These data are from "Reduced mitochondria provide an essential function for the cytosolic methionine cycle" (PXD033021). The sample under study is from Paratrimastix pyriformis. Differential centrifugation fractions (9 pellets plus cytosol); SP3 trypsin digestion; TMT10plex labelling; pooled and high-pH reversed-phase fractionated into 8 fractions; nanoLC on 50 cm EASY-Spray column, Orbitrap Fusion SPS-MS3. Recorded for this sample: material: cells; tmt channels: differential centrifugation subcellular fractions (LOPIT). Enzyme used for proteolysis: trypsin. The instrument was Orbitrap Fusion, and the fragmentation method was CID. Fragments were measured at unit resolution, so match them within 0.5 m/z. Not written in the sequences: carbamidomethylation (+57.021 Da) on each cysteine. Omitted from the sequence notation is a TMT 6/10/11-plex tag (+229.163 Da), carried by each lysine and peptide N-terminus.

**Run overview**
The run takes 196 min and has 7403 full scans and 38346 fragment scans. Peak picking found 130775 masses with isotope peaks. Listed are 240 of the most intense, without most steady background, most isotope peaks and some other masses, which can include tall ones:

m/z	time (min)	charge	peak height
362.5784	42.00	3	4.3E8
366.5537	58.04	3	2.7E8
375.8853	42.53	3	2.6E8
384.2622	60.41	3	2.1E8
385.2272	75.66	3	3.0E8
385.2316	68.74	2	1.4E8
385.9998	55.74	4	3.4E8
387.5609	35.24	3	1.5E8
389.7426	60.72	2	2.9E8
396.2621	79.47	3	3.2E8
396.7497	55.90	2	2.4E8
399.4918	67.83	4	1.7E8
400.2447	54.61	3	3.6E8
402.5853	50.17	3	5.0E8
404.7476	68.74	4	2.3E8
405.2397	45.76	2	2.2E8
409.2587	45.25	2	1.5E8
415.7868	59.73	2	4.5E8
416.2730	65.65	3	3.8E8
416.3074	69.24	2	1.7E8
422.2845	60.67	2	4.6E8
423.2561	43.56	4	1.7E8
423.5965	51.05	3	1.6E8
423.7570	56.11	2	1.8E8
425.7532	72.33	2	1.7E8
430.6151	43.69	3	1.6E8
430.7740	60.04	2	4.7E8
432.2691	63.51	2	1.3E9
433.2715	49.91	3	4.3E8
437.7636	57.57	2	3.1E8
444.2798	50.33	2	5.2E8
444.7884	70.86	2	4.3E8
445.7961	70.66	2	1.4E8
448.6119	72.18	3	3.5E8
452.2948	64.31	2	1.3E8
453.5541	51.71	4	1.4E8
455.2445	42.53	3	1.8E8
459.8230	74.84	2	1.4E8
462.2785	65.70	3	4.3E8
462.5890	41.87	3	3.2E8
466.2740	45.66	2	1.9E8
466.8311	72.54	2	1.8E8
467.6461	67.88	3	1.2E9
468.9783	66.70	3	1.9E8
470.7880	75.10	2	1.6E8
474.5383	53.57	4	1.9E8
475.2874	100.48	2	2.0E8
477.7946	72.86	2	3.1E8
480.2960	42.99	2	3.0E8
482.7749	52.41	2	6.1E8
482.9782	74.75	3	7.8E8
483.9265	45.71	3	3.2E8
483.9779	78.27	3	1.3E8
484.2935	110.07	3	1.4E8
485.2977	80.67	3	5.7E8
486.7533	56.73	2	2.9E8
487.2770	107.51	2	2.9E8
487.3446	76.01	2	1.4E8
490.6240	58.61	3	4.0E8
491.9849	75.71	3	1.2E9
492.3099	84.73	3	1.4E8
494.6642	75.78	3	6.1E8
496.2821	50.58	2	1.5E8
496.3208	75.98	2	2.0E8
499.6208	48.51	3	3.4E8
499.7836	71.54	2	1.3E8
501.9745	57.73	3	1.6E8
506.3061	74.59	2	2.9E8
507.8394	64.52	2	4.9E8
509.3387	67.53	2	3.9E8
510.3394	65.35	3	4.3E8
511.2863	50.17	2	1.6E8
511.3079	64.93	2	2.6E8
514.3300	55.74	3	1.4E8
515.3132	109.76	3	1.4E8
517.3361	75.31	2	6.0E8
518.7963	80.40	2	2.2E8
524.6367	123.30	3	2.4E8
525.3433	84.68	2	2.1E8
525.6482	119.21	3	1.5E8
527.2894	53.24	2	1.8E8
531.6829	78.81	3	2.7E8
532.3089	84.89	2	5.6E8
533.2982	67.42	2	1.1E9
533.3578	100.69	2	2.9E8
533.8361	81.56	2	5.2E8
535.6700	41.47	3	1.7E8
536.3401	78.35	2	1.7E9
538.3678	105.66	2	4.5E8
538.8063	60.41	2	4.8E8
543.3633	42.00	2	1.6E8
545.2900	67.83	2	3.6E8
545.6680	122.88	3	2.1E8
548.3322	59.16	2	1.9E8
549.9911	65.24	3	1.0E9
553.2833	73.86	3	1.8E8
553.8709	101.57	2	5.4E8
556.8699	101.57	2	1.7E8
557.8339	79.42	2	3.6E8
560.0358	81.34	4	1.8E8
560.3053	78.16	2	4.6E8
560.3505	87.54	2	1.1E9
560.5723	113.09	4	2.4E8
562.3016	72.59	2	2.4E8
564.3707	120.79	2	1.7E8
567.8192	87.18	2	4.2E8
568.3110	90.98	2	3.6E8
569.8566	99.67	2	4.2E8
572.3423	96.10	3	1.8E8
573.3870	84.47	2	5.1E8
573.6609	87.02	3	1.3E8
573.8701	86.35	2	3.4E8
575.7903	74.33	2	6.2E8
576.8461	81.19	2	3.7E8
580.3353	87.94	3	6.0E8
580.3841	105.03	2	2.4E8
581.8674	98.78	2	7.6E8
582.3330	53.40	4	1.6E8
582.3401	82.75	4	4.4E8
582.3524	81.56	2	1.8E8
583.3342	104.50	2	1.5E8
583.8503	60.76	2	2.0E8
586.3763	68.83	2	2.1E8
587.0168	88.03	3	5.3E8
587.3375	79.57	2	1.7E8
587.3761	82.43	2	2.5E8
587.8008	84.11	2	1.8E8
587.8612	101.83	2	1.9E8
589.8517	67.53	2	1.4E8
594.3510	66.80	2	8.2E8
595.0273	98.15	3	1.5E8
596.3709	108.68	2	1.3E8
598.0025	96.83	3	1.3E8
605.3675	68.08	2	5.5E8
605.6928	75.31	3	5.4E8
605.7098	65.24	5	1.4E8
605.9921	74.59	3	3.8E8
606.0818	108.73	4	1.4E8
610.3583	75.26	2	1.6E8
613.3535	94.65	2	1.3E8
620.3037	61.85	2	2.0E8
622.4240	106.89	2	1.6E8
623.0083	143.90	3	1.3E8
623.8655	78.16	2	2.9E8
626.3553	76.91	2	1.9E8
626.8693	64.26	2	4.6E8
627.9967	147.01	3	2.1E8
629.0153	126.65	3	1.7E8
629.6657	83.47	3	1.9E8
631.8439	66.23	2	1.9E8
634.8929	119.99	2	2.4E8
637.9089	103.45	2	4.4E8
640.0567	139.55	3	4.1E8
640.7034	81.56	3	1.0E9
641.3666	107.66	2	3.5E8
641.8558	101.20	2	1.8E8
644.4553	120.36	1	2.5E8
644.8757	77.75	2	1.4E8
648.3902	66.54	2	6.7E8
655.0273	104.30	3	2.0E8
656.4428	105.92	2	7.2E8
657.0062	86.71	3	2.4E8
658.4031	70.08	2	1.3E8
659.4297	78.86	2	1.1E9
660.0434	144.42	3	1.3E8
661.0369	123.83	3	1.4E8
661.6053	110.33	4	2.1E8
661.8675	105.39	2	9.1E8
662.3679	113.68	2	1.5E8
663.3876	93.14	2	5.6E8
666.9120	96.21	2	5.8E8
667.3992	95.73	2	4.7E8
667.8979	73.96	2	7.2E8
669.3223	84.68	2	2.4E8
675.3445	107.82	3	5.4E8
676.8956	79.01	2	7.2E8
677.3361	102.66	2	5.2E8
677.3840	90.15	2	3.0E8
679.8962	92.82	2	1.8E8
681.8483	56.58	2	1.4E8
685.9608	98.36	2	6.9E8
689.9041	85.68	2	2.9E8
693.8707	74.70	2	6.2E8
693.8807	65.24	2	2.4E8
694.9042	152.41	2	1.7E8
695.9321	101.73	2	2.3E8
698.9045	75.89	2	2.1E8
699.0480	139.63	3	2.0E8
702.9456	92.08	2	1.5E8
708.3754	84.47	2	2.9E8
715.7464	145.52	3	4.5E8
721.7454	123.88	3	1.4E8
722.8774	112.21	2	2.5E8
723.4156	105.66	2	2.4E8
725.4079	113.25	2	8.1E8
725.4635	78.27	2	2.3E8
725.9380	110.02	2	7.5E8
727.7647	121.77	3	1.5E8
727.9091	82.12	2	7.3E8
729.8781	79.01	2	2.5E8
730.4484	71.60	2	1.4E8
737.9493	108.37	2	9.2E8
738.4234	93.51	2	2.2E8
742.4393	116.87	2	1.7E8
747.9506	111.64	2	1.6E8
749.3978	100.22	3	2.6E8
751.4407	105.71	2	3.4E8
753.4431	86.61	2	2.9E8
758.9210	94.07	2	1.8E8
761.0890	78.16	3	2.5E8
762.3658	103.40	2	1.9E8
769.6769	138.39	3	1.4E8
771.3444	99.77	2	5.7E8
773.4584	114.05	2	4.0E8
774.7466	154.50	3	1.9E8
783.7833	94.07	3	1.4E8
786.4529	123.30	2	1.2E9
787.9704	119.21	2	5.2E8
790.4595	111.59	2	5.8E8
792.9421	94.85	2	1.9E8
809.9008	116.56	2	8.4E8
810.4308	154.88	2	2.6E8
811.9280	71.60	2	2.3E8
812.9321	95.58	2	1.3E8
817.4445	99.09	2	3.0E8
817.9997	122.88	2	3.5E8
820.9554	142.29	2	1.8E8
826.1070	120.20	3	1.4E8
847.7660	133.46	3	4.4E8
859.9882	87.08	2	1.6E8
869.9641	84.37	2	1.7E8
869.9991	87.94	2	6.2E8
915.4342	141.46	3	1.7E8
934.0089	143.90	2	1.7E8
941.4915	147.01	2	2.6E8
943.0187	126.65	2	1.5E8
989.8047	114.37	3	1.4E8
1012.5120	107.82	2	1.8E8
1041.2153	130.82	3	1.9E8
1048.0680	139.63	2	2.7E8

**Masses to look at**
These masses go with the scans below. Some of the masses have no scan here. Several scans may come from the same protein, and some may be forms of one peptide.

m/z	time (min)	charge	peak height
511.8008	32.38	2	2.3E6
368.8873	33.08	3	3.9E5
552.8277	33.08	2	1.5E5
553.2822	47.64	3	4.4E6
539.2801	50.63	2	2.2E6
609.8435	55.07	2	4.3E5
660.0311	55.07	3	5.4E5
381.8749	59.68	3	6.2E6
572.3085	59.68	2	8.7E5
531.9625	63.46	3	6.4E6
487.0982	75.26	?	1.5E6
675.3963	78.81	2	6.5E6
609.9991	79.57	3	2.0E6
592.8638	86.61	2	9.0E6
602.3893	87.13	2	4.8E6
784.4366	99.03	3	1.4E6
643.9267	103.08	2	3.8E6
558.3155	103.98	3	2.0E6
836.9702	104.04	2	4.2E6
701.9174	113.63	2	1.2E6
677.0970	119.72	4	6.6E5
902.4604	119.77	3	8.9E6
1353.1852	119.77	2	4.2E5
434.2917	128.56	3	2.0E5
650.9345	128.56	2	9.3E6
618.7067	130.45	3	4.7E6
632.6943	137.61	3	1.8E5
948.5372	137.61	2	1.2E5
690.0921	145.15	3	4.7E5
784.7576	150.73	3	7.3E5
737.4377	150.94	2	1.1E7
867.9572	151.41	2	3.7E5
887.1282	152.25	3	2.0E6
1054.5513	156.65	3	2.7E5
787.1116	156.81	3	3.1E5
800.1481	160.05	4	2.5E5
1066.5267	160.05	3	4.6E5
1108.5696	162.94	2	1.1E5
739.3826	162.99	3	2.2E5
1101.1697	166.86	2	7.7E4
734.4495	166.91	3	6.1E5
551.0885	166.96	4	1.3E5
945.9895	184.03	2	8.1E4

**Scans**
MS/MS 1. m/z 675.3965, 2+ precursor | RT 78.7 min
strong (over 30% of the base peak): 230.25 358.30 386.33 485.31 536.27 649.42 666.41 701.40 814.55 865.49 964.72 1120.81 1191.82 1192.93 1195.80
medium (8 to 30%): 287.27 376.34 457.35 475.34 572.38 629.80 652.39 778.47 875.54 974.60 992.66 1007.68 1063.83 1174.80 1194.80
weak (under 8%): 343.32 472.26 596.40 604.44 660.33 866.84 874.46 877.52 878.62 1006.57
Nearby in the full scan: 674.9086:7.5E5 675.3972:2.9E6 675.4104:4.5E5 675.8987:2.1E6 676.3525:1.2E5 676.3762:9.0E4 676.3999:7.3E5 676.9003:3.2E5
Peak assignments: y1 = 376.34, y2 = 536.27, y3 = 649.42, y4 = 778.47, y5 = 865.49, y6 = 964.72, y7 = 1063.83, b1 = 287.27, b2 = 386.33, b3 = 485.31, b4 = 572.38, b5 = 701.40, b6 = 814.55, b7 = 974.60, a2 = 358.30, a3 = 457.35, precursor-18^2 = 666.41
Matches: {"GVVSEICK": "99%"}
From: Folate receptor-like domain-containing protein (PAPYR_1455, A0ABQ8URP0)

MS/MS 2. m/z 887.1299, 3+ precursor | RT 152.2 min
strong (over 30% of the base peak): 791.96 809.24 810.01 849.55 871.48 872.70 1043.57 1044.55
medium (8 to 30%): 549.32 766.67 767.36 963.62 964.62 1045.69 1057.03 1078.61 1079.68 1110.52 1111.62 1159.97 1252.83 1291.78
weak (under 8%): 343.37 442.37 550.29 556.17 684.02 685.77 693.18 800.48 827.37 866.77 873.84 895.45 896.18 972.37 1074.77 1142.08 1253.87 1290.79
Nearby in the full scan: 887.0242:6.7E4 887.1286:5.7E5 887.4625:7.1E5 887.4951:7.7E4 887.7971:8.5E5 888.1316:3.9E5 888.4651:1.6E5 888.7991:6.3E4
Peak assignments: y5 = 549.32, y9 = 963.62, y10 = 1078.61, y12 = 1290.79, y15^2 = 809.24, y16^2 = 866.77, b1 = 343.37, b2 = 442.37, b6 = 871.48, b8 = 1043.57, y22-18^3 or y22-17^3 = 767.36
Matches: {"LVAGWDGN(deam)GLRPDDATLEGIFGR": "85%"}
From: Glycosyl hydrolase family 13 catalytic domain-containing protein (PAPYR_8354, A0ABQ8UEV0)

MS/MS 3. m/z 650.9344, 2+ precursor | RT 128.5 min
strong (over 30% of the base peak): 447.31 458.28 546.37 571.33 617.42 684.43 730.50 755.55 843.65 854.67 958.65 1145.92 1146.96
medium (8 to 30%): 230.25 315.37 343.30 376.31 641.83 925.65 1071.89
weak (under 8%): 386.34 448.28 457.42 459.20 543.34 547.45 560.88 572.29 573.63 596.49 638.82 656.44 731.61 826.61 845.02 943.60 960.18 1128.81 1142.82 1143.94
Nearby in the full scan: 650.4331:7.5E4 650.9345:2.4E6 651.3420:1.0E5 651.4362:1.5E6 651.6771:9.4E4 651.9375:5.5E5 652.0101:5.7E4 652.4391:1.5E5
Peak assignments: y1 = 376.31, y2 = 447.31, y3 = 546.37, y4 = 617.42, y5 = 730.50, y6 = 843.65, y7 = 958.65, b1 = 343.30, b2 = 458.28, b3 = 571.33, b4 = 684.43, b5 = 755.55, b6 = 854.67, b7 = 925.65, a1 = 315.37, a3 = 543.34, a4 = 656.44, precursor-18^2 = 641.83, y2 M+1 = 448.28, b2 M+1 = 459.20, y3 M+1 = 547.45, b3 M+1 = 572.29, y5 M+1 = 731.61
Matches: {"LDLLAVAK": "99%"}
From: ATP-dependent RNA helicase (PAPYR_11923, A0ABQ8U2U5)

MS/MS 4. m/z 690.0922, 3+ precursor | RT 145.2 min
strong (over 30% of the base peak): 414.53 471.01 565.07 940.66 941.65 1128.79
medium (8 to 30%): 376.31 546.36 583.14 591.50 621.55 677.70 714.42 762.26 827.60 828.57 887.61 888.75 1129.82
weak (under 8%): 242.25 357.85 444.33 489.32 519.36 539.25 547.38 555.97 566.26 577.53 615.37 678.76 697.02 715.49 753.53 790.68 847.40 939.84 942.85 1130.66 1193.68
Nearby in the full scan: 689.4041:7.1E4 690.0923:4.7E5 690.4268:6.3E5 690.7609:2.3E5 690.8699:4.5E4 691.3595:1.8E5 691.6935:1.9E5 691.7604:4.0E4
Peak assignments: y1 = 376.31, y2 = 489.32, y3 = 546.36, y6 = 887.61, y6^2 = 444.33, y9 = 1128.79, y9^2 = 565.07, y10^2 = 621.55, b5 = 615.37, b6 = 714.42, b7 = 827.60, b7^2 = 414.53, b8 = 940.66, b8^2 = 471.01, b9^2 = 519.36, b11^2 = 591.50, b14^2 = 762.26, y9-18^2 = 555.97, y11^2 or y4 = 677.70, y3 M+1 = 547.38, b6 M+1 = 715.49, b7 M+1 = 828.57, y6 M+1 = 888.75, b8 M+1 = 941.65, y9 M+1 = 1129.82
Matches: {"VASAGVLLPGSPLMGLK": "99%"}
From: EGF-like domain-containing protein (PAPYR_4012, A0ABQ8UL61)

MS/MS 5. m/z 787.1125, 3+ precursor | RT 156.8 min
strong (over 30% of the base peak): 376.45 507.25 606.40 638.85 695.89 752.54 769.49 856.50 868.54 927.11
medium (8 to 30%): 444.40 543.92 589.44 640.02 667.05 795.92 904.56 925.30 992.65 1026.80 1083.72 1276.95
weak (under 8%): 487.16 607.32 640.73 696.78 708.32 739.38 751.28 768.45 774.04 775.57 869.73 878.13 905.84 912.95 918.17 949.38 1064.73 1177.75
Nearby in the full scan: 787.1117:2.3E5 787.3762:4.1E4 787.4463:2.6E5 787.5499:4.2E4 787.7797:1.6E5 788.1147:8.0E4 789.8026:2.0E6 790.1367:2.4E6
Peak assignments: y1 = 376.45, y2 = 507.25, y3 = 606.40, y4 = 769.49, y5 = 856.50, y7 = 1026.80, y8 = 1083.72, b2 = 444.40, b6 = 904.56, b7 = 1064.73, b8 = 1177.75, b9 = 1276.95, b9^2 = 638.85, b11^2 = 695.89, b12^2 = 752.54, b13^2 = 795.92, b15^2 = 927.11, b16^2 = 992.65, b14-18^2 = 868.54, b15-18^2 = 918.17, b8^2 or y3-17 = 589.44, y3 M+1 = 607.32
Matches: {"TLPVTYCLVGGLSYVMK": "99%"}
From: Translation initiation factor eIF2B subunit delta (PAPYR_4523, A0ABQ8UJR7)

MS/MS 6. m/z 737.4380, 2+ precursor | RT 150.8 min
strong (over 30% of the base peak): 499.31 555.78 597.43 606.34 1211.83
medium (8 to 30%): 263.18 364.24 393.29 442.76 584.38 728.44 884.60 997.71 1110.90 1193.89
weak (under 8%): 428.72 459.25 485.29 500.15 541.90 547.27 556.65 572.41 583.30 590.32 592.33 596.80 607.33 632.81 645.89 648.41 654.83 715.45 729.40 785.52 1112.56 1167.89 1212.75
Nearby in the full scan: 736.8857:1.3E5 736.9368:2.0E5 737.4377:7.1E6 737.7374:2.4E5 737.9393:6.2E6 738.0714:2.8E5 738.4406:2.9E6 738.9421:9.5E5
Peak assignments: y2 = 263.18, y3 = 364.24, b5 = 785.52, b5^2 = 393.29, b6 = 884.60, b6^2 = 442.76, b7 = 997.71, b7^2 = 499.31, b8 = 1110.90, b8^2 = 555.78, b9 = 1211.83, b9^2 = 606.34, y5-18 = 572.41, b9-18 = 1193.89, b9-18^2 = 597.43, precursor-18^2 = 728.44, b9 M+1 = 1212.75
Matches: {"LGFTHVLLTPF": "99%"}
From: Glycosyl hydrolase family 13 catalytic domain-containing protein (PAPYR_8354, A0ABQ8UEV0)

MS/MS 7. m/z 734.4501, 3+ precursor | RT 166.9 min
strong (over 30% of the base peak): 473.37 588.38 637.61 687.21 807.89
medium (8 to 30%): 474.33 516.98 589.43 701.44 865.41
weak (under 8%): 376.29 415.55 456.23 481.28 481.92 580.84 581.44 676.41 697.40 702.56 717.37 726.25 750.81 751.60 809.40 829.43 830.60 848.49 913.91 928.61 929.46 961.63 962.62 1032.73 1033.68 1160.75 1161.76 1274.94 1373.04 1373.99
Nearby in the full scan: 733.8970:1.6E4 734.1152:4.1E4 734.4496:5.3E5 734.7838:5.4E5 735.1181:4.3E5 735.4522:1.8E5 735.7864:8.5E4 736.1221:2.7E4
Peak assignments: y1 = 376.29, y2 = 473.37, y3 = 588.38, y4 = 701.44, y5 = 829.43, y6 = 928.61, b4 = 676.41, b7 = 961.63, b8 = 1032.73, b8^2 = 516.98, b9 = 1160.75, b9^2 = 580.84, b10^2 = 637.61, b11^2 = 687.21, b13^2 = 807.89, b14^2 = 865.41, y2 M+1 = 474.33, y3 M+1 = 589.43, y4 M+1 = 702.56, b7 M+1 = 962.62, b9 M+1 = 1161.76
Matches: {"YLGITALAQIVQLDPK": "99%"}
From: AP-4 complex subunit epsilon (PAPYR_6593, A0ABQ8ULY5)

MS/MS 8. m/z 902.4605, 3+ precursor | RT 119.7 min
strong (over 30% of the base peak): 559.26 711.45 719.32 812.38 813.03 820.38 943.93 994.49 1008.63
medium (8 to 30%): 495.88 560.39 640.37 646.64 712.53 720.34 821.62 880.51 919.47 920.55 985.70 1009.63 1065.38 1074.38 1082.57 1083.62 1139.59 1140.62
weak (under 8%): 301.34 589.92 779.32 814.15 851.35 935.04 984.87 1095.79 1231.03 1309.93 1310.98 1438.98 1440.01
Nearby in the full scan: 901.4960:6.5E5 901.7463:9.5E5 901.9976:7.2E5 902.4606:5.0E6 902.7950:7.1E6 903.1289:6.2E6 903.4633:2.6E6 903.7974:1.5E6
Peak assignments: y5 = 559.26, y6 = 719.32, y7 = 820.38, y8 = 919.47, y9 = 1082.57, y10 = 1139.59, b1 = 301.34, b4 = 640.37, b5 = 711.45, b8 = 1008.63, b9 = 1095.79, b11 = 1309.93, b12 = 1438.98, b14^2 = 812.38, b16^2 = 943.93, b17^2 = 994.49, b18^2 = 1074.38, b11-18^2 = 646.64, y5 M+1 = 560.39, b5 M+1 = 712.53, y6 M+1 = 720.34, y8 M+1 = 920.55, b8 M+1 = 1009.63, y9 M+1 = 1083.62, y10 M+1 = 1140.62, b11 M+1 = 1310.98, b12 M+1 = 1440.01
Matches: {"APELAPTVSTLEQGYVTCPSEAR": "99%"}
From: ATP-dependent RNA helicase (PAPYR_11923, A0ABQ8U2U5)

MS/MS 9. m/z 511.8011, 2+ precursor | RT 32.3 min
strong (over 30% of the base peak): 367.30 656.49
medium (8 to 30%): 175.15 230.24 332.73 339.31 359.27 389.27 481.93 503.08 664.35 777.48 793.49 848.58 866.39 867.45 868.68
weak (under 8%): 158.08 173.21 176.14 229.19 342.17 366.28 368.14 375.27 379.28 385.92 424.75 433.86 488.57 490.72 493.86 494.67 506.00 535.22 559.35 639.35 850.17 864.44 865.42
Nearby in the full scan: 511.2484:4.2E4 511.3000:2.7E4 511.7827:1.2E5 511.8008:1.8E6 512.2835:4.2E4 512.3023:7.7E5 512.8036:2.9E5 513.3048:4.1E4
Peak assignments: y1 = 175.15, y3 = 359.27, y6 = 656.49, b1 = 367.30, b3 = 535.22, b4 = 664.35, b4^2 = 332.73, b5 = 777.48, b5^2 = 389.27, b6 = 848.58, b6^2 = 424.75, y1-17 = 158.08, y2-17 = 229.19, y6-17 = 639.35, a1 = 339.31, precursor-18^2 = 503.08, b1 M+1 = 368.14
Matches: {"HPAELAR": "99%"}
From: Glycosyl hydrolase family 13 catalytic domain-containing protein (PAPYR_8354, A0ABQ8UEV0)

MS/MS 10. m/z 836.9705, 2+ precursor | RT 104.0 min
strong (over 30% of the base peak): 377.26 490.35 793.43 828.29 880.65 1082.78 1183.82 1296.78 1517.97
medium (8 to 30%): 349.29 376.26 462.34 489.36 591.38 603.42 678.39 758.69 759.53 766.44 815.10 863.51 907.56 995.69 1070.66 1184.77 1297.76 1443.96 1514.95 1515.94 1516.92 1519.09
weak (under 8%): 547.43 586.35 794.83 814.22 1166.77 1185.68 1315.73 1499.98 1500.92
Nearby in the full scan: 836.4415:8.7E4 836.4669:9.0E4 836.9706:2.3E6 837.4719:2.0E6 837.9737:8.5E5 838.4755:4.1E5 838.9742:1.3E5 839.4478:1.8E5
Peak assignments: y1 = 376.26, y2 = 489.36, y3 = 603.42, y4 = 766.44, y5 = 880.65, y6 = 995.69, y7 = 1082.78, y8 = 1183.82, y9 = 1296.78, b1 = 377.26, b2 = 490.35, b3 = 591.38, b4 = 678.39, b5 = 793.43, b6 = 907.56, b7 = 1070.66, y3-17 = 586.35, y5-17 = 863.51, a1 = 349.29, a2 = 462.34, precursor-18^2 = 828.29
Matches: {"FITSDNYNLK": "99%"}
From: AP-4 complex subunit epsilon (PAPYR_6593, A0ABQ8ULY5)

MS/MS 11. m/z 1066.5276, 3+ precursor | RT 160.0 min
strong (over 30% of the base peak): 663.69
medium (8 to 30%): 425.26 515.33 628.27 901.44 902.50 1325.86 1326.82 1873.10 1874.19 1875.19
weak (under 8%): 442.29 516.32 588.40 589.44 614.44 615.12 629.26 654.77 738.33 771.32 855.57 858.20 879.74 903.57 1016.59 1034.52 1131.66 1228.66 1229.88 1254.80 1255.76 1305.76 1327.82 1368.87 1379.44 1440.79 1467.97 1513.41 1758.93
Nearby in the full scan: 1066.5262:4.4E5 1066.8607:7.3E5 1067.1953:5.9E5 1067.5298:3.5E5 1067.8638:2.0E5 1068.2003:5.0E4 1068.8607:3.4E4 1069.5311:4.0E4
Peak assignments: y3 = 425.26, y4 = 588.40, y7 = 901.44, y8 = 1016.59, y9 = 1131.66, y10 = 1228.66, y10^2 = 615.12, y11 = 1325.86, y11^2 = 663.69, y12 = 1440.79, b3 = 515.33, b9 = 1254.80, b13^2 = 879.74, b14 = 1873.10, b21^2 = 1305.76, b4 or b9^2 = 628.27, y7 M+1 = 902.50, y11 M+1 = 1326.82
Matches: {"GLDIPEVDWIVQYDPPDDPTDYIHR": "90%"}
From: ATP-dependent RNA helicase (PAPYR_11923, A0ABQ8U2U5)

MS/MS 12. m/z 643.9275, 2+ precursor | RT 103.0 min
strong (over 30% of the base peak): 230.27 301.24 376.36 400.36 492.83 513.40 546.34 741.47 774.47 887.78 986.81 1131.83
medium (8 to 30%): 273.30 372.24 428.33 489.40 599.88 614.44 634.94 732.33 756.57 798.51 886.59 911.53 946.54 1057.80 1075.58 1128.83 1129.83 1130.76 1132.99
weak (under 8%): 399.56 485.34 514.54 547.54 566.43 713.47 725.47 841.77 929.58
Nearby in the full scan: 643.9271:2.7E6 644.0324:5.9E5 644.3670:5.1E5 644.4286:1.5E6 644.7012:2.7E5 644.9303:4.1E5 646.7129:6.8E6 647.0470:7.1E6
Peak assignments: y1 = 376.36, y2 = 489.40, y3 = 546.34, y5 = 774.47, y6 = 887.78, y7 = 986.81, b1 = 301.24, b2 = 400.36, b3 = 513.40, b5 = 741.47, b6 = 798.51, b7 = 911.53, y5-18 = 756.57, a1 = 273.30, a2 = 372.24, a4 = 614.44, a5 = 713.47, precursor-18^2 = 634.94, b3 M+1 = 514.54, y3 M+1 = 547.54
Matches: {"AVLEVGLK": "99%"}
From: Translation initiation factor eIF2B subunit delta (PAPYR_4523, A0ABQ8UJR7)

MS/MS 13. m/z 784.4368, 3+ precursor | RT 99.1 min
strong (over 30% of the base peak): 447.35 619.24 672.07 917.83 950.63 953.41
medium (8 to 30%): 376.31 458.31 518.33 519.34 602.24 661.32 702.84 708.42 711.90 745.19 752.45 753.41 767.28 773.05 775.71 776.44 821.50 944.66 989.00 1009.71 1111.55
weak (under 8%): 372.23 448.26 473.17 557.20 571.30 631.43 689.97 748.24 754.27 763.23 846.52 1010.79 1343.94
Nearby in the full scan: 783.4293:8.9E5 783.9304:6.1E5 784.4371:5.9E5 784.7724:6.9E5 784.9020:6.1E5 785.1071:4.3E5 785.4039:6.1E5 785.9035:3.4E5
Peak assignments: y1 = 376.31, y2 = 447.35, y3 = 518.33, y4 = 631.43, y6 = 846.52, y7 = 1009.71, b2 = 458.31, b11^2 = 672.07, b15^2 = 917.83, b16^2 = 953.41, b17^2 = 989.00, b9-18 = 1111.55, y2 M+1 = 448.26, y3 M+1 = 519.34, y7 M+1 = 1010.79
Matches: {"EVVGQAQSTNVYTNLAAK": "99%"}
From: C3H1-type domain-containing protein (PAPYR_9782, A0ABQ8UD84)

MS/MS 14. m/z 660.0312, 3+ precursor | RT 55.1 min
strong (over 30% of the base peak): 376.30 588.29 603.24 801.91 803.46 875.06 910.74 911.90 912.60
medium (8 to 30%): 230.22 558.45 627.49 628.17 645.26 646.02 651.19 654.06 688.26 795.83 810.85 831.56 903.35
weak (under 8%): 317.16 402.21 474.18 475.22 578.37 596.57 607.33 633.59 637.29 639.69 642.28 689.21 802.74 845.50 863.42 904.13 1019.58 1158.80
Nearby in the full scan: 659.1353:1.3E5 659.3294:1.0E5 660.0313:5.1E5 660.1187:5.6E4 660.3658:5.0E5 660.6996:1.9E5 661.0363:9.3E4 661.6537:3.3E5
Peak assignments: y1 = 376.30, y3 = 578.37, y5 = 803.46, y5^2 = 402.21, y8^2 = 558.45, y9^2 = 639.69, y12^2 = 795.83, y13^2 = 831.56, b1 = 317.16, b4 = 603.24, b6 = 863.42, b8 = 1019.58, b9^2 = 588.29, b13^2 = 801.91, y2-17 = 474.18, b6-18 = 845.50, b7-17 = 903.35, y10^2 or y4-18 = 688.26, precursor-18^3 = 654.06
Matches: {"SATNPYGVRPQSDK": "99%"}
From: ATP-dependent RNA helicase (PAPYR_11923, A0ABQ8U2U5)

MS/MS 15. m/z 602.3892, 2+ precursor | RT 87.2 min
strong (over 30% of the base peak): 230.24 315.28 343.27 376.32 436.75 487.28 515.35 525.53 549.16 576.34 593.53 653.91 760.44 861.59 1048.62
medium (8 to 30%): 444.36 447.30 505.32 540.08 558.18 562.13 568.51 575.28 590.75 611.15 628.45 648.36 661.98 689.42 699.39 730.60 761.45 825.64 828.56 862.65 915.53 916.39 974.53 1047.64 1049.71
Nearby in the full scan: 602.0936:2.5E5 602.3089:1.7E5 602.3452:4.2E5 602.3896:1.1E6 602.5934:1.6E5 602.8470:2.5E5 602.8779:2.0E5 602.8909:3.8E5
Peak assignments: y1 = 376.32, y2 = 505.32, y3 = 576.34, y4 = 689.42, y5 = 760.44, y6 = 861.59, b1 = 343.27, b2 = 444.36, b3 = 515.35, b4 = 628.45, b5 = 699.39, b6 = 828.56, a1 = 315.28, a3 = 487.28, precursor-18^2 = 593.53, y5 M+1 = 761.45, y6 M+1 = 862.65
Matches: {"ITALAEK": "99%"}
From: AP-4 complex subunit epsilon (PAPYR_6593, A0ABQ8ULY5)

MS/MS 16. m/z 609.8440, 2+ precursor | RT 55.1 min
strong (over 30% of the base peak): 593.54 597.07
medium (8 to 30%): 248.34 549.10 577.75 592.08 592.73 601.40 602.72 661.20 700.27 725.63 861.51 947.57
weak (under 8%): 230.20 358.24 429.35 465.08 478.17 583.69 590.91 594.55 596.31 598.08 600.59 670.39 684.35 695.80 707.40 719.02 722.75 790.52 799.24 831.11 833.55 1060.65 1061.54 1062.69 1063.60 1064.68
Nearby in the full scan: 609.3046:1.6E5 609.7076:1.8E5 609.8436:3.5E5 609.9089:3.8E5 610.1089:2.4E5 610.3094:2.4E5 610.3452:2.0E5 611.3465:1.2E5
Peak assignments: y6 = 790.52, y7 = 861.51, b1 = 358.24, b2 = 429.35, b4 = 670.39, b5 = 833.55, b6 = 947.57
Matches: {"QALQYNPR": "90%"}
From: protein O-GlcNAc transferase (PAPYR_3098, A0ABQ8UMS5)

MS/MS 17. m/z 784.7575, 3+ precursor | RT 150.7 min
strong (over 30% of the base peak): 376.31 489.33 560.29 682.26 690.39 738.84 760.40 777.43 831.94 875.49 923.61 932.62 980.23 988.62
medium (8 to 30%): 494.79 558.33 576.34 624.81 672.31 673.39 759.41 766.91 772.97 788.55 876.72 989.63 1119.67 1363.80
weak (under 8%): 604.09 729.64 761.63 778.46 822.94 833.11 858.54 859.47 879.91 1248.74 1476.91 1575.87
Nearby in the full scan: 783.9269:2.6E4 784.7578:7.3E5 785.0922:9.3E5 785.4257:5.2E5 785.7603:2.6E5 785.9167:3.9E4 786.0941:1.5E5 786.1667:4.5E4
Peak assignments: y1 = 376.31, y2 = 489.33, y4 = 690.39, y5 = 777.43, b6 = 875.49, b7 = 988.62, b7^2 = 494.79, b8 = 1119.67, b8^2 = 560.29, b9 = 1248.74, b9^2 = 624.81, b10 = 1363.80, b10^2 = 682.26, b11 = 1476.91, b11^2 = 738.84, b12 = 1575.87, b12^2 = 788.55, b13^2 = 831.94, b15^2 = 932.62, y3-18 = 558.33, y4-18 = 672.31, y6-18 = 858.54, b13-18^2 = 822.94, b14-18^2 = 879.91, b15-18^2 = 923.61, b16-18^2 = 980.23, y3 or a3 = 576.34, y4-17 or b10-18^2 = 673.39, y5-18 or b5-17 = 759.41, y5 M+1 = 778.46
Matches: {"CITDGVLMEDLVSNSLK": "99%"}
From: Folate receptor-like domain-containing protein (PAPYR_1455, A0ABQ8URP0)

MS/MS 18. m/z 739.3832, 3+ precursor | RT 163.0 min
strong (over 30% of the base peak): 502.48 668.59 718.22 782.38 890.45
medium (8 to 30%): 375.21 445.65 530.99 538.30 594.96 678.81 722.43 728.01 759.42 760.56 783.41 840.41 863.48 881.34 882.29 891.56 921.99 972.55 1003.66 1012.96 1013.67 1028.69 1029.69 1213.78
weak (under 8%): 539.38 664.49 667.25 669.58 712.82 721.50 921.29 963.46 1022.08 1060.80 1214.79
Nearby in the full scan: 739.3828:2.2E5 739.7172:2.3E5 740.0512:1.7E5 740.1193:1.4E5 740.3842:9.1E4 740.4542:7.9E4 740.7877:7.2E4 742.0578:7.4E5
Peak assignments: y3 = 375.21, y4 = 538.30, y5 = 667.25, y6 = 782.38, y7 = 881.34, b5 = 759.42, b6 = 890.45, b7 = 1003.66, b7^2 = 502.48, b8^2 = 530.99, b9^2 = 594.96, b10^2 = 668.59, b11^2 = 718.22, b13^2 = 840.41, y7-18 = 863.48, b16-18^2 or b16-17^2 = 1012.96, y4 M+1 = 539.38, b5 M+1 = 760.56, y6 M+1 = 783.41, b6 M+1 = 891.56
Matches: {"EVMGLMLGQFVDEYTVR": "99%"}
From: 26S proteasome non-ATPase regulatory subunit 14 (PAPYR_7164, A0ABQ8UG51)

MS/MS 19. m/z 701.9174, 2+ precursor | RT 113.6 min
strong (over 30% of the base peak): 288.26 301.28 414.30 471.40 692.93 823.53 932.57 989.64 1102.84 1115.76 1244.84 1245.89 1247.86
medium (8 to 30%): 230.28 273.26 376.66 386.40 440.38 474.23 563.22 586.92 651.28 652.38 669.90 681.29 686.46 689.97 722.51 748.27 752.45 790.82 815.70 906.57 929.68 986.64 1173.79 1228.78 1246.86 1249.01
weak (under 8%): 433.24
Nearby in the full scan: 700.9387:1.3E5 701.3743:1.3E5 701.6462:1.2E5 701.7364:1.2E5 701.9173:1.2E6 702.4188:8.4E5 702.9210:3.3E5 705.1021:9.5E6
Peak assignments: y2 = 288.26, y5 = 651.28, y6 = 722.51, y8 = 932.57, y9 = 989.64, y10 = 1102.84, b1 = 301.28, b2 = 414.30, b3 = 471.40, b6 = 752.45, b7 = 823.53, b8 = 986.64, b9 = 1115.76, b10 = 1228.78, a1 = 273.26, a2 = 386.40, precursor-18^2 = 692.93
Matches: {"ALGPLAAYELR": "99%"}
From: Anaphase-promoting complex subunit 1 (PAPYR_4389, A0ABQ8UK94)

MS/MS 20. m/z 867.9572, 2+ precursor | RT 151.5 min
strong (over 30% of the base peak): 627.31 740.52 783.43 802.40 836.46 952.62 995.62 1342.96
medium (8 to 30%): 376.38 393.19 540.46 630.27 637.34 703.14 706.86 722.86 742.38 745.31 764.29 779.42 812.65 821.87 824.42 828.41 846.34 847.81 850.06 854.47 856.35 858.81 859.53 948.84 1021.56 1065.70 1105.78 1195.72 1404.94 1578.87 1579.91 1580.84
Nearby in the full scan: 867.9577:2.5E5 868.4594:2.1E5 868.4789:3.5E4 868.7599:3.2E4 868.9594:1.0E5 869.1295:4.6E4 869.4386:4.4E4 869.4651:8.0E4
Peak assignments: y6 = 783.43, y8 = 995.62, y10 = 1195.72, y11 = 1342.96, b2 = 540.46, b3 = 627.31, b4 = 740.52, b6 = 952.62, b7 = 1065.70, y3-17 = 376.38, y3 or b1 = 393.19, precursor-18^2 = 858.81
Matches: {"YFSLPDLYNFAR": "99%"}
From: F-box domain-containing protein (PAPYR_6003, A0ABQ8UHP3)

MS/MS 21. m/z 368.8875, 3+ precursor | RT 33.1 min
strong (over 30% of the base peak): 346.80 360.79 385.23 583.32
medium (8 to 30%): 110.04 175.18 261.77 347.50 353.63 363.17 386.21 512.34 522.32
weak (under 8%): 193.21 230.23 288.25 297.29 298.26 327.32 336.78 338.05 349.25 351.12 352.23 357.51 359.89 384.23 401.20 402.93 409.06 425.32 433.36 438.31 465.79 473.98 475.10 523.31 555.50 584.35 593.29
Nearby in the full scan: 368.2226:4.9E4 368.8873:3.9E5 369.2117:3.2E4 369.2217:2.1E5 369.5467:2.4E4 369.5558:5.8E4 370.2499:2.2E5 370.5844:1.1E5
Peak assignments: y1 = 175.18, y2 = 288.25, y3 = 385.23, y4 = 522.32, y4^2 = 261.77, y5 = 593.29, y5^2 = 297.29, b1 = 327.32, b2 = 384.23, b3 = 512.34, b4 = 583.32, b5^2 = 360.79, b7^2 = 465.79, precursor-18^3 = 363.17, H immonium = 110.04, y3 M+1 = 386.21, y4 M+1 = 523.31, b4 M+1 = 584.35
Matches: {"PGQAHPLR": "99%"}
From: Anaphase-promoting complex subunit 1 (PAPYR_4389, A0ABQ8UK94)

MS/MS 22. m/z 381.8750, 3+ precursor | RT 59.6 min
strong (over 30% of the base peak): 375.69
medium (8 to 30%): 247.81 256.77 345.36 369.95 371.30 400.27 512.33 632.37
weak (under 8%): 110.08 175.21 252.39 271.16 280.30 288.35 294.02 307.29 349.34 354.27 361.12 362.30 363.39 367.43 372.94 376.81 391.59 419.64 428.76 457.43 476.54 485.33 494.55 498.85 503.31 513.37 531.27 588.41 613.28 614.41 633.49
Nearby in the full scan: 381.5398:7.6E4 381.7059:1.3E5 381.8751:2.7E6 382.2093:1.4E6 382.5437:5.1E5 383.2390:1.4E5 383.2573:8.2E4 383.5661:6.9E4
Peak assignments: y1 = 175.21, y2 = 288.35, y4 = 512.33, y4^2 = 256.77, y5^2 = 307.29, y6^2 = 400.27, b1 = 345.36, b2 = 531.27, b3 = 632.37, b5^2 = 428.76, b6^2 = 485.33, y4-18^2 = 247.81, b3-18 = 614.41, a2 = 503.31, H immonium = 110.08, b3 M+1 = 633.49
Matches: {"DWTHSLR": "99%"}
From: 26S proteasome non-ATPase regulatory subunit 14 (PAPYR_7164, A0ABQ8UG51)

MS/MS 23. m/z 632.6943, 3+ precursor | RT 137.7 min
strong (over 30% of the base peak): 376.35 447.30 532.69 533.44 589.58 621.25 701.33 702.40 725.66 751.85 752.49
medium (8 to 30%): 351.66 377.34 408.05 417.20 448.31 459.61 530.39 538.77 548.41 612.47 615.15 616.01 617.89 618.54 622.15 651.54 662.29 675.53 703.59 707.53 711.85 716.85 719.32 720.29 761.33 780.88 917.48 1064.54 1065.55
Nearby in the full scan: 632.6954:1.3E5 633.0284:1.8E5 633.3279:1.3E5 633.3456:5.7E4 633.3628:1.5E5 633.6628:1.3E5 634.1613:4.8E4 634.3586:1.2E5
Peak assignments: y1 = 376.35, y2 = 447.30, y3 = 548.41, y4 = 662.29, y5 = 719.32, y6^2 = 417.20, b6 = 917.48, b6^2 = 459.61, b7 = 1064.54, b7^2 = 532.69, b8^2 = 589.58, b9^2 = 617.89, b11^2 = 725.66, b12^2 = 761.33, y3-18 = 530.39, b12-18^2 = 751.85, y1 M+1 = 377.34, y2 M+1 = 448.31
Matches: {"SIEIMNFLGNTAK": "99%"}
From: protein O-GlcNAc transferase (PAPYR_3098, A0ABQ8UMS5)

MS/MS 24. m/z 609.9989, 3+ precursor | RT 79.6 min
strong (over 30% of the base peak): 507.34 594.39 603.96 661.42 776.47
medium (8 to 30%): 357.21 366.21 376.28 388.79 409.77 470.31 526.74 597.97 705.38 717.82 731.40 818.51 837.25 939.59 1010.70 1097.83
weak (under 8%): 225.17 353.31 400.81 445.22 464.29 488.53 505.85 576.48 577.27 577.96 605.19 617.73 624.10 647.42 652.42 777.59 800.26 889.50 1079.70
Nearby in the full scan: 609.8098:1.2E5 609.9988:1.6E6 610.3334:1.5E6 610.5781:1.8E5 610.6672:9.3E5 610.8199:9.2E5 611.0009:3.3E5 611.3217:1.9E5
Peak assignments: y1 = 376.28, y2 = 507.34, y3 = 594.39, y4 = 731.40, y4^2 = 366.21, y5 = 818.51, y5^2 = 409.77, y6 = 889.50, y6^2 = 445.22, y7^2 = 526.74, b2 = 464.29, b4 = 705.38, b5 = 776.47, b5^2 = 388.79, b6 = 939.59, b6^2 = 470.31, b7 = 1010.70, b7^2 = 505.85, b10^2 = 661.42, y3-18 = 576.48, b10-18^2 = 652.42, b11-18^2 = 717.82, precursor-18^3 = 603.96, b5 M+1 = 777.59
Matches: {"AYLQAYASHSMK": "99%"}
From: ATP-dependent RNA helicase (PAPYR_11923, A0ABQ8U2U5)

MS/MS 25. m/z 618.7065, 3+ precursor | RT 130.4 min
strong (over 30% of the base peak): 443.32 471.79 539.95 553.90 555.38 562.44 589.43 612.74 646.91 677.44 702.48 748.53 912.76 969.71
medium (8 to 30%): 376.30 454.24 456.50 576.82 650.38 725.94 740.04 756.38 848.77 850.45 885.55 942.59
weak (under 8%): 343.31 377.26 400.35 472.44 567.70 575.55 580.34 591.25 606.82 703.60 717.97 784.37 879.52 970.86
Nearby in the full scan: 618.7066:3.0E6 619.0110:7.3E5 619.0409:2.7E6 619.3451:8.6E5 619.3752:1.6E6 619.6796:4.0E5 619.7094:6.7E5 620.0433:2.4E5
Peak assignments: y1 = 376.30, y2 = 562.44, y3 = 677.44, y4 = 748.53, y5 = 885.55, y5^2 = 443.32, y6 = 942.59, y6^2 = 471.79, y8^2 = 576.82, y9^2 = 650.38, y11^2 = 756.38, b1 = 343.31, b2 = 456.50, b3 = 555.38, b4 = 702.48, b5^2 = 400.35, b6 = 912.76, b7 = 969.71, b8^2 = 553.90, b9^2 = 589.43, b10^2 = 646.91, b11^2 = 740.04, b9-18^2 = 580.34, precursor-18^3 = 612.74, y1 M+1 = 377.26, b4 M+1 = 703.60, b7 M+1 = 970.86
Matches: {"LLVFPIGHADWK": "99%"}
From: Protein YIF1 (PAPYR_3944, A0ABQ8UNL5)

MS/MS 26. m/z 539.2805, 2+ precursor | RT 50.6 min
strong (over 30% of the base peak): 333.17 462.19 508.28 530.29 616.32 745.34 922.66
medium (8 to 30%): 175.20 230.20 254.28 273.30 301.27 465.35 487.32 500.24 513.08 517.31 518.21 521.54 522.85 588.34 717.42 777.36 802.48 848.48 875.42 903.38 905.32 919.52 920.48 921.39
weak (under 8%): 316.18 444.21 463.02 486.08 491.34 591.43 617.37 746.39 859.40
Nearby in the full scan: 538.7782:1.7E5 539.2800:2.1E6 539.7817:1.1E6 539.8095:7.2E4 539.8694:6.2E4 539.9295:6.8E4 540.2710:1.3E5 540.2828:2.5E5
Peak assignments: y1 = 175.20, y3 = 333.17, y4 = 462.19, y5 = 591.43, y6 = 777.36, b1 = 301.27, b2 = 487.32, b3 = 616.32, b4 = 745.34, b5 = 802.48, b6 = 903.38, y3-17 = 316.18, y4-18 = 444.21, a1 = 273.30, a3 = 588.34, a4 = 717.42, a6 = 875.42, precursor-18^2 = 530.29, y4 M+1 = 463.02, b3 M+1 = 617.37, b4 M+1 = 746.39
Matches: {"AWEEGTR": "99%"}
From: Translation initiation factor eIF2B subunit delta (PAPYR_4523, A0ABQ8UJR7)

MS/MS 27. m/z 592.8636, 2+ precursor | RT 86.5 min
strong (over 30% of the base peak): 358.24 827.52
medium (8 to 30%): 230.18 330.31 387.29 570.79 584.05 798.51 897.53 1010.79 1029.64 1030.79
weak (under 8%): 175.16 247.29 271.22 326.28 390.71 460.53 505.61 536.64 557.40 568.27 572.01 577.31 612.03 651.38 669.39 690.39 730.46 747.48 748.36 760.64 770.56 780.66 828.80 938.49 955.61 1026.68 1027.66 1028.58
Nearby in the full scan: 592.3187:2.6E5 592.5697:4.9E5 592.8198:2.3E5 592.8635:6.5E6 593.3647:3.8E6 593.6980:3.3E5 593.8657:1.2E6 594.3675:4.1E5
Peak assignments: y1 = 175.16, y3 = 387.29, y6 = 730.46, y7 = 827.52, b1 = 358.24, b3 = 568.27, b4 = 669.39, b5 = 798.51, b6 = 897.53, b7 = 1010.79, y2-17 = 271.22, b4-18 = 651.38, a1 = 330.31, a5 = 770.56, precursor-18^2 = 584.05
Matches: {"QPLTEVLR": "99%"}
From: ATP-dependent RNA helicase (PAPYR_11923, A0ABQ8U2U5)

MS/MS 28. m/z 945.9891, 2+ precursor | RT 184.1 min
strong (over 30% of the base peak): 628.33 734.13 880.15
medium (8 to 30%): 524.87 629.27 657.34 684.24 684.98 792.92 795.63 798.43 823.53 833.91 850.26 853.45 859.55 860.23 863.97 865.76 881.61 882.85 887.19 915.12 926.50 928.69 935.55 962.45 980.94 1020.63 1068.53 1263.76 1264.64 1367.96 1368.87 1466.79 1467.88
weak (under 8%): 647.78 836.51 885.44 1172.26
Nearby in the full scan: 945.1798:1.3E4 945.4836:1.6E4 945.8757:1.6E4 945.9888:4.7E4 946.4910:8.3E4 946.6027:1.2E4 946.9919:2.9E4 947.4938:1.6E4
Peak assignments: y6 = 823.53, y10 = 1263.76, b4 = 628.33, b8 = 1068.53, b10 = 1367.96, b11 = 1466.79, b6-18 = 836.51, b7-18 = 935.55, b4 M+1 = 629.27, y10 M+1 = 1264.64, b10 M+1 = 1368.87, b11 M+1 = 1467.88
Matches: {"GLDIPEVDWIVQYD": "80%"}
From: ATP-dependent RNA helicase (PAPYR_11923, A0ABQ8U2U5), if the peptide is right

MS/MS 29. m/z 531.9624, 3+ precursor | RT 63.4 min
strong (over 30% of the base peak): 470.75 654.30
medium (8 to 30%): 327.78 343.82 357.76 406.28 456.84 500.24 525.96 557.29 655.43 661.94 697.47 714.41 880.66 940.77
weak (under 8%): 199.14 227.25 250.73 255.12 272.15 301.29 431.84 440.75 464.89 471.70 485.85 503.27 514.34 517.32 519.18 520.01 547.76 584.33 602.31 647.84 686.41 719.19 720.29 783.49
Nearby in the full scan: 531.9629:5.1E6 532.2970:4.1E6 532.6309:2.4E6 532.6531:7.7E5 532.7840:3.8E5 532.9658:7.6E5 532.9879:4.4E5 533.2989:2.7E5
Peak assignments: y2 = 272.15, y4 = 500.24, y4^2 = 250.73, y5 = 557.29, y6 = 654.30, y6^2 = 327.78, y8^2 = 440.75, b4^2 = 301.29, b5 = 714.41, b5^2 = 357.76, b6^2 = 406.28, b7^2 = 470.75, b9^2 = 547.76, b11^2 = 661.94, y2-17 = 255.12, y8-18^2 = 431.84, b4-17 = 584.33, b5-17 = 697.47, a5 = 686.41, y6 M+1 = 655.43
Matches: {"RGTGLPEPGPMPR": "99%"}
From: Glycosyl hydrolase family 13 catalytic domain-containing protein (PAPYR_8354, A0ABQ8UEV0)

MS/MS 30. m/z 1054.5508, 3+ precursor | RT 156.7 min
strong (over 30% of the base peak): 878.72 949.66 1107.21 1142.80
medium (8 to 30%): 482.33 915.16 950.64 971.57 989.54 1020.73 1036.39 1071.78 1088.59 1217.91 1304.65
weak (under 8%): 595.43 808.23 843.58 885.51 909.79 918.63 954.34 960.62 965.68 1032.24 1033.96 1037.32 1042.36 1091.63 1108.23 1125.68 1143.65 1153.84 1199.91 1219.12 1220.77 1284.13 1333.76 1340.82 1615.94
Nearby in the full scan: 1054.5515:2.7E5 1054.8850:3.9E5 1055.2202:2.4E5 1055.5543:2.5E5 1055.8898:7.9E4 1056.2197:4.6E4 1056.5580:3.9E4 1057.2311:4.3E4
Peak assignments: y4 = 482.33, y5 = 595.43, y8 = 878.72, y9 = 949.66, y10 = 1020.73, y11 = 1091.63, y12 = 1220.77, y13 = 1333.76, b8 = 989.54, b9 = 1088.59, b11 = 1304.65, b14 = 1615.94, b17^2 = 915.16, b19^2 = 1036.39, b20^2 = 1071.78, b21^2 = 1107.21, b22^2 = 1142.80, b25^2 = 1284.13, b26^2 = 1340.82, b8-18 or b18^2 = 971.57, y9 M+1 = 950.64
Matches: {"AACGTVAEVESPDVAAALEAAAPDALPLPR": "90%"}
From: Anaphase-promoting complex subunit 1 (PAPYR_4389, A0ABQ8UK94)

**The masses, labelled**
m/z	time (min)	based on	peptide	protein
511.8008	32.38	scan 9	HPAELAR	Glycosyl hydrolase family 13 catalytic domain-containing protein (A0ABQ8UEV0)
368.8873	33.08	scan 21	PGQAHPLR	Anaphase-promoting complex subunit 1 (A0ABQ8UK94)
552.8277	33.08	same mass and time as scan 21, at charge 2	PGQAHPLR	Anaphase-promoting complex subunit 1 (A0ABQ8UK94)
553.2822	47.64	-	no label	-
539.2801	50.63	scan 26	AWEEGTR	Translation initiation factor eIF2B subunit delta (A0ABQ8UJR7)
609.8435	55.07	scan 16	QALQYNPR	protein O-GlcNAc transferase (A0ABQ8UMS5)
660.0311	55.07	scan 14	SATNPYGVRPQSDK	ATP-dependent RNA helicase (A0ABQ8U2U5)
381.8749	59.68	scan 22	DWTHSLR	26S proteasome non-ATPase regulatory subunit 14 (A0ABQ8UG51)
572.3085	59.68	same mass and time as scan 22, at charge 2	DWTHSLR	26S proteasome non-ATPase regulatory subunit 14 (A0ABQ8UG51)
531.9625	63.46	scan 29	RGTGLPEPGPMPR	Glycosyl hydrolase family 13 catalytic domain-containing protein (A0ABQ8UEV0)
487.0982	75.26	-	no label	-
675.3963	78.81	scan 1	GVVSEICK	Folate receptor-like domain-containing protein (A0ABQ8URP0)
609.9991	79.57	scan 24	AYLQAYASHSMK	ATP-dependent RNA helicase (A0ABQ8U2U5)
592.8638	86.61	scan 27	QPLTEVLR	ATP-dependent RNA helicase (A0ABQ8U2U5)
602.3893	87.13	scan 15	ITALAEK	AP-4 complex subunit epsilon (A0ABQ8ULY5)
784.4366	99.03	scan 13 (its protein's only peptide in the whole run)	EVVGQAQSTNVYTNLAAK	C3H1-type domain-containing protein (A0ABQ8UD84) (rests on one peptide)
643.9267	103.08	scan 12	AVLEVGLK	Translation initiation factor eIF2B subunit delta (A0ABQ8UJR7)
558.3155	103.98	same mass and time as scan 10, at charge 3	FITSDNYNLK	AP-4 complex subunit epsilon (A0ABQ8ULY5)
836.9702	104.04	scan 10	FITSDNYNLK	AP-4 complex subunit epsilon (A0ABQ8ULY5)
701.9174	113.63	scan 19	ALGPLAAYELR	Anaphase-promoting complex subunit 1 (A0ABQ8UK94)
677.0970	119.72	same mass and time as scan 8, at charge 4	APELAPTVSTLEQGYVTCPSEAR	ATP-dependent RNA helicase (A0ABQ8U2U5)
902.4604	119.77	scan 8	APELAPTVSTLEQGYVTCPSEAR	ATP-dependent RNA helicase (A0ABQ8U2U5)
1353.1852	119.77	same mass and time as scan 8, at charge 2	APELAPTVSTLEQGYVTCPSEAR	ATP-dependent RNA helicase (A0ABQ8U2U5)
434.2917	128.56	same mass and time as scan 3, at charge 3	LDLLAVAK	ATP-dependent RNA helicase (A0ABQ8U2U5)
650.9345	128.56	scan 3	LDLLAVAK	ATP-dependent RNA helicase (A0ABQ8U2U5)
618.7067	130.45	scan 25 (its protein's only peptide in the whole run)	LLVFPIGHADWK	Protein YIF1 (A0ABQ8UNL5) (rests on one peptide)
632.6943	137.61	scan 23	SIEIMNFLGNTAK	protein O-GlcNAc transferase (A0ABQ8UMS5)
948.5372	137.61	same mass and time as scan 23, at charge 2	SIEIMNFLGNTAK	protein O-GlcNAc transferase (A0ABQ8UMS5)
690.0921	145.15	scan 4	VASAGVLLPGSPLMGLK	EGF-like domain-containing protein (A0ABQ8UL61)
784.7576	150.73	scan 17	CITDGVLMEDLVSNSLK	Folate receptor-like domain-containing protein (A0ABQ8URP0)
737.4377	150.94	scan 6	LGFTHVLLTPF	Glycosyl hydrolase family 13 catalytic domain-containing protein (A0ABQ8UEV0)
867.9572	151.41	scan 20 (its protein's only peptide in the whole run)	YFSLPDLYNFAR	F-box domain-containing protein (A0ABQ8UHP3) (rests on one peptide)
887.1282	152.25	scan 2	LVAGWDGN(deam)GLRPDDATLEGIFGR	Glycosyl hydrolase family 13 catalytic domain-containing protein (A0ABQ8UEV0)
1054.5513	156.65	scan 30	AACGTVAEVESPDVAAALEAAAPDALPLPR	Anaphase-promoting complex subunit 1 (A0ABQ8UK94)
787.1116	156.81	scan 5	TLPVTYCLVGGLSYVMK	Translation initiation factor eIF2B subunit delta (A0ABQ8UJR7)
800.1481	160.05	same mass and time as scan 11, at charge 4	GLDIPEVDWIVQYDPPDDPTDYIHR	ATP-dependent RNA helicase (A0ABQ8U2U5)
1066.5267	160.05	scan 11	GLDIPEVDWIVQYDPPDDPTDYIHR	ATP-dependent RNA helicase (A0ABQ8U2U5)
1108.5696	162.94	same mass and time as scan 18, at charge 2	EVMGLMLGQFVDEYTVR	26S proteasome non-ATPase regulatory subunit 14 (A0ABQ8UG51)
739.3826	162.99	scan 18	EVMGLMLGQFVDEYTVR	26S proteasome non-ATPase regulatory subunit 14 (A0ABQ8UG51)
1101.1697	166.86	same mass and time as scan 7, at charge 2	YLGITALAQIVQLDPK	AP-4 complex subunit epsilon (A0ABQ8ULY5)
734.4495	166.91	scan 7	YLGITALAQIVQLDPK	AP-4 complex subunit epsilon (A0ABQ8ULY5)
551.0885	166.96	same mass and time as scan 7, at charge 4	YLGITALAQIVQLDPK	AP-4 complex subunit epsilon (A0ABQ8ULY5)
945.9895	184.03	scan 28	GLDIPEVDWIVQYD (uncertain)	ATP-dependent RNA helicase (A0ABQ8U2U5), if the peptide is right

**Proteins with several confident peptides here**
- Scans 1 and 17: 2 peptides of Folate receptor-like domain-containing protein (PAPYR_1455, A0ABQ8URP0). These scans cover residues 33-40 and 48-64 of its 169 residues.
- Scans 2, 6, 9 and 29: 4 peptides of Glycosyl hydrolase family 13 catalytic domain-containing protein (PAPYR_8354, A0ABQ8UEV0). These scans cover residues 66-76, 102-124 and 380-399 of its 596 residues.
- Scans 3, 8, 11, 14, 24 and 27: 6 peptides of ATP-dependent RNA helicase (PAPYR_11923, A0ABQ8U2U5). These scans cover residues 42-64, 140-164, 237-248, 256-263, 303-310 and 334-347 of its 352 residues. Scan 28 may belong here too.
- Scans 5, 12 and 26: 3 peptides of Translation initiation factor eIF2B subunit delta (PAPYR_4523, A0ABQ8UJR7). These scans cover residues 15-22, 158-164 and 188-204 of its 342 residues.
- Scans 7, 10 and 15: 3 peptides of AP-4 complex subunit epsilon (PAPYR_6593, A0ABQ8ULY5). These scans cover residues 435-460 and 530-536 of its 733 residues.
- Scans 16 and 23: 2 peptides of protein O-GlcNAc transferase (PAPYR_3098, A0ABQ8UMS5). These scans cover residues 26-46 of its 915 residues.
- Scans 18 and 22: 2 peptides of 26S proteasome non-ATPase regulatory subunit 14 (PAPYR_7164, A0ABQ8UG51). These scans cover residues 227-243 and 399-405 of its 488 residues.
- Scans 19, 21 and 30: 3 peptides of Anaphase-promoting complex subunit 1 (PAPYR_4389, A0ABQ8UK94). These scans cover residues 364-393, 1046-1056 and 1767-1774 of its 1837 residues.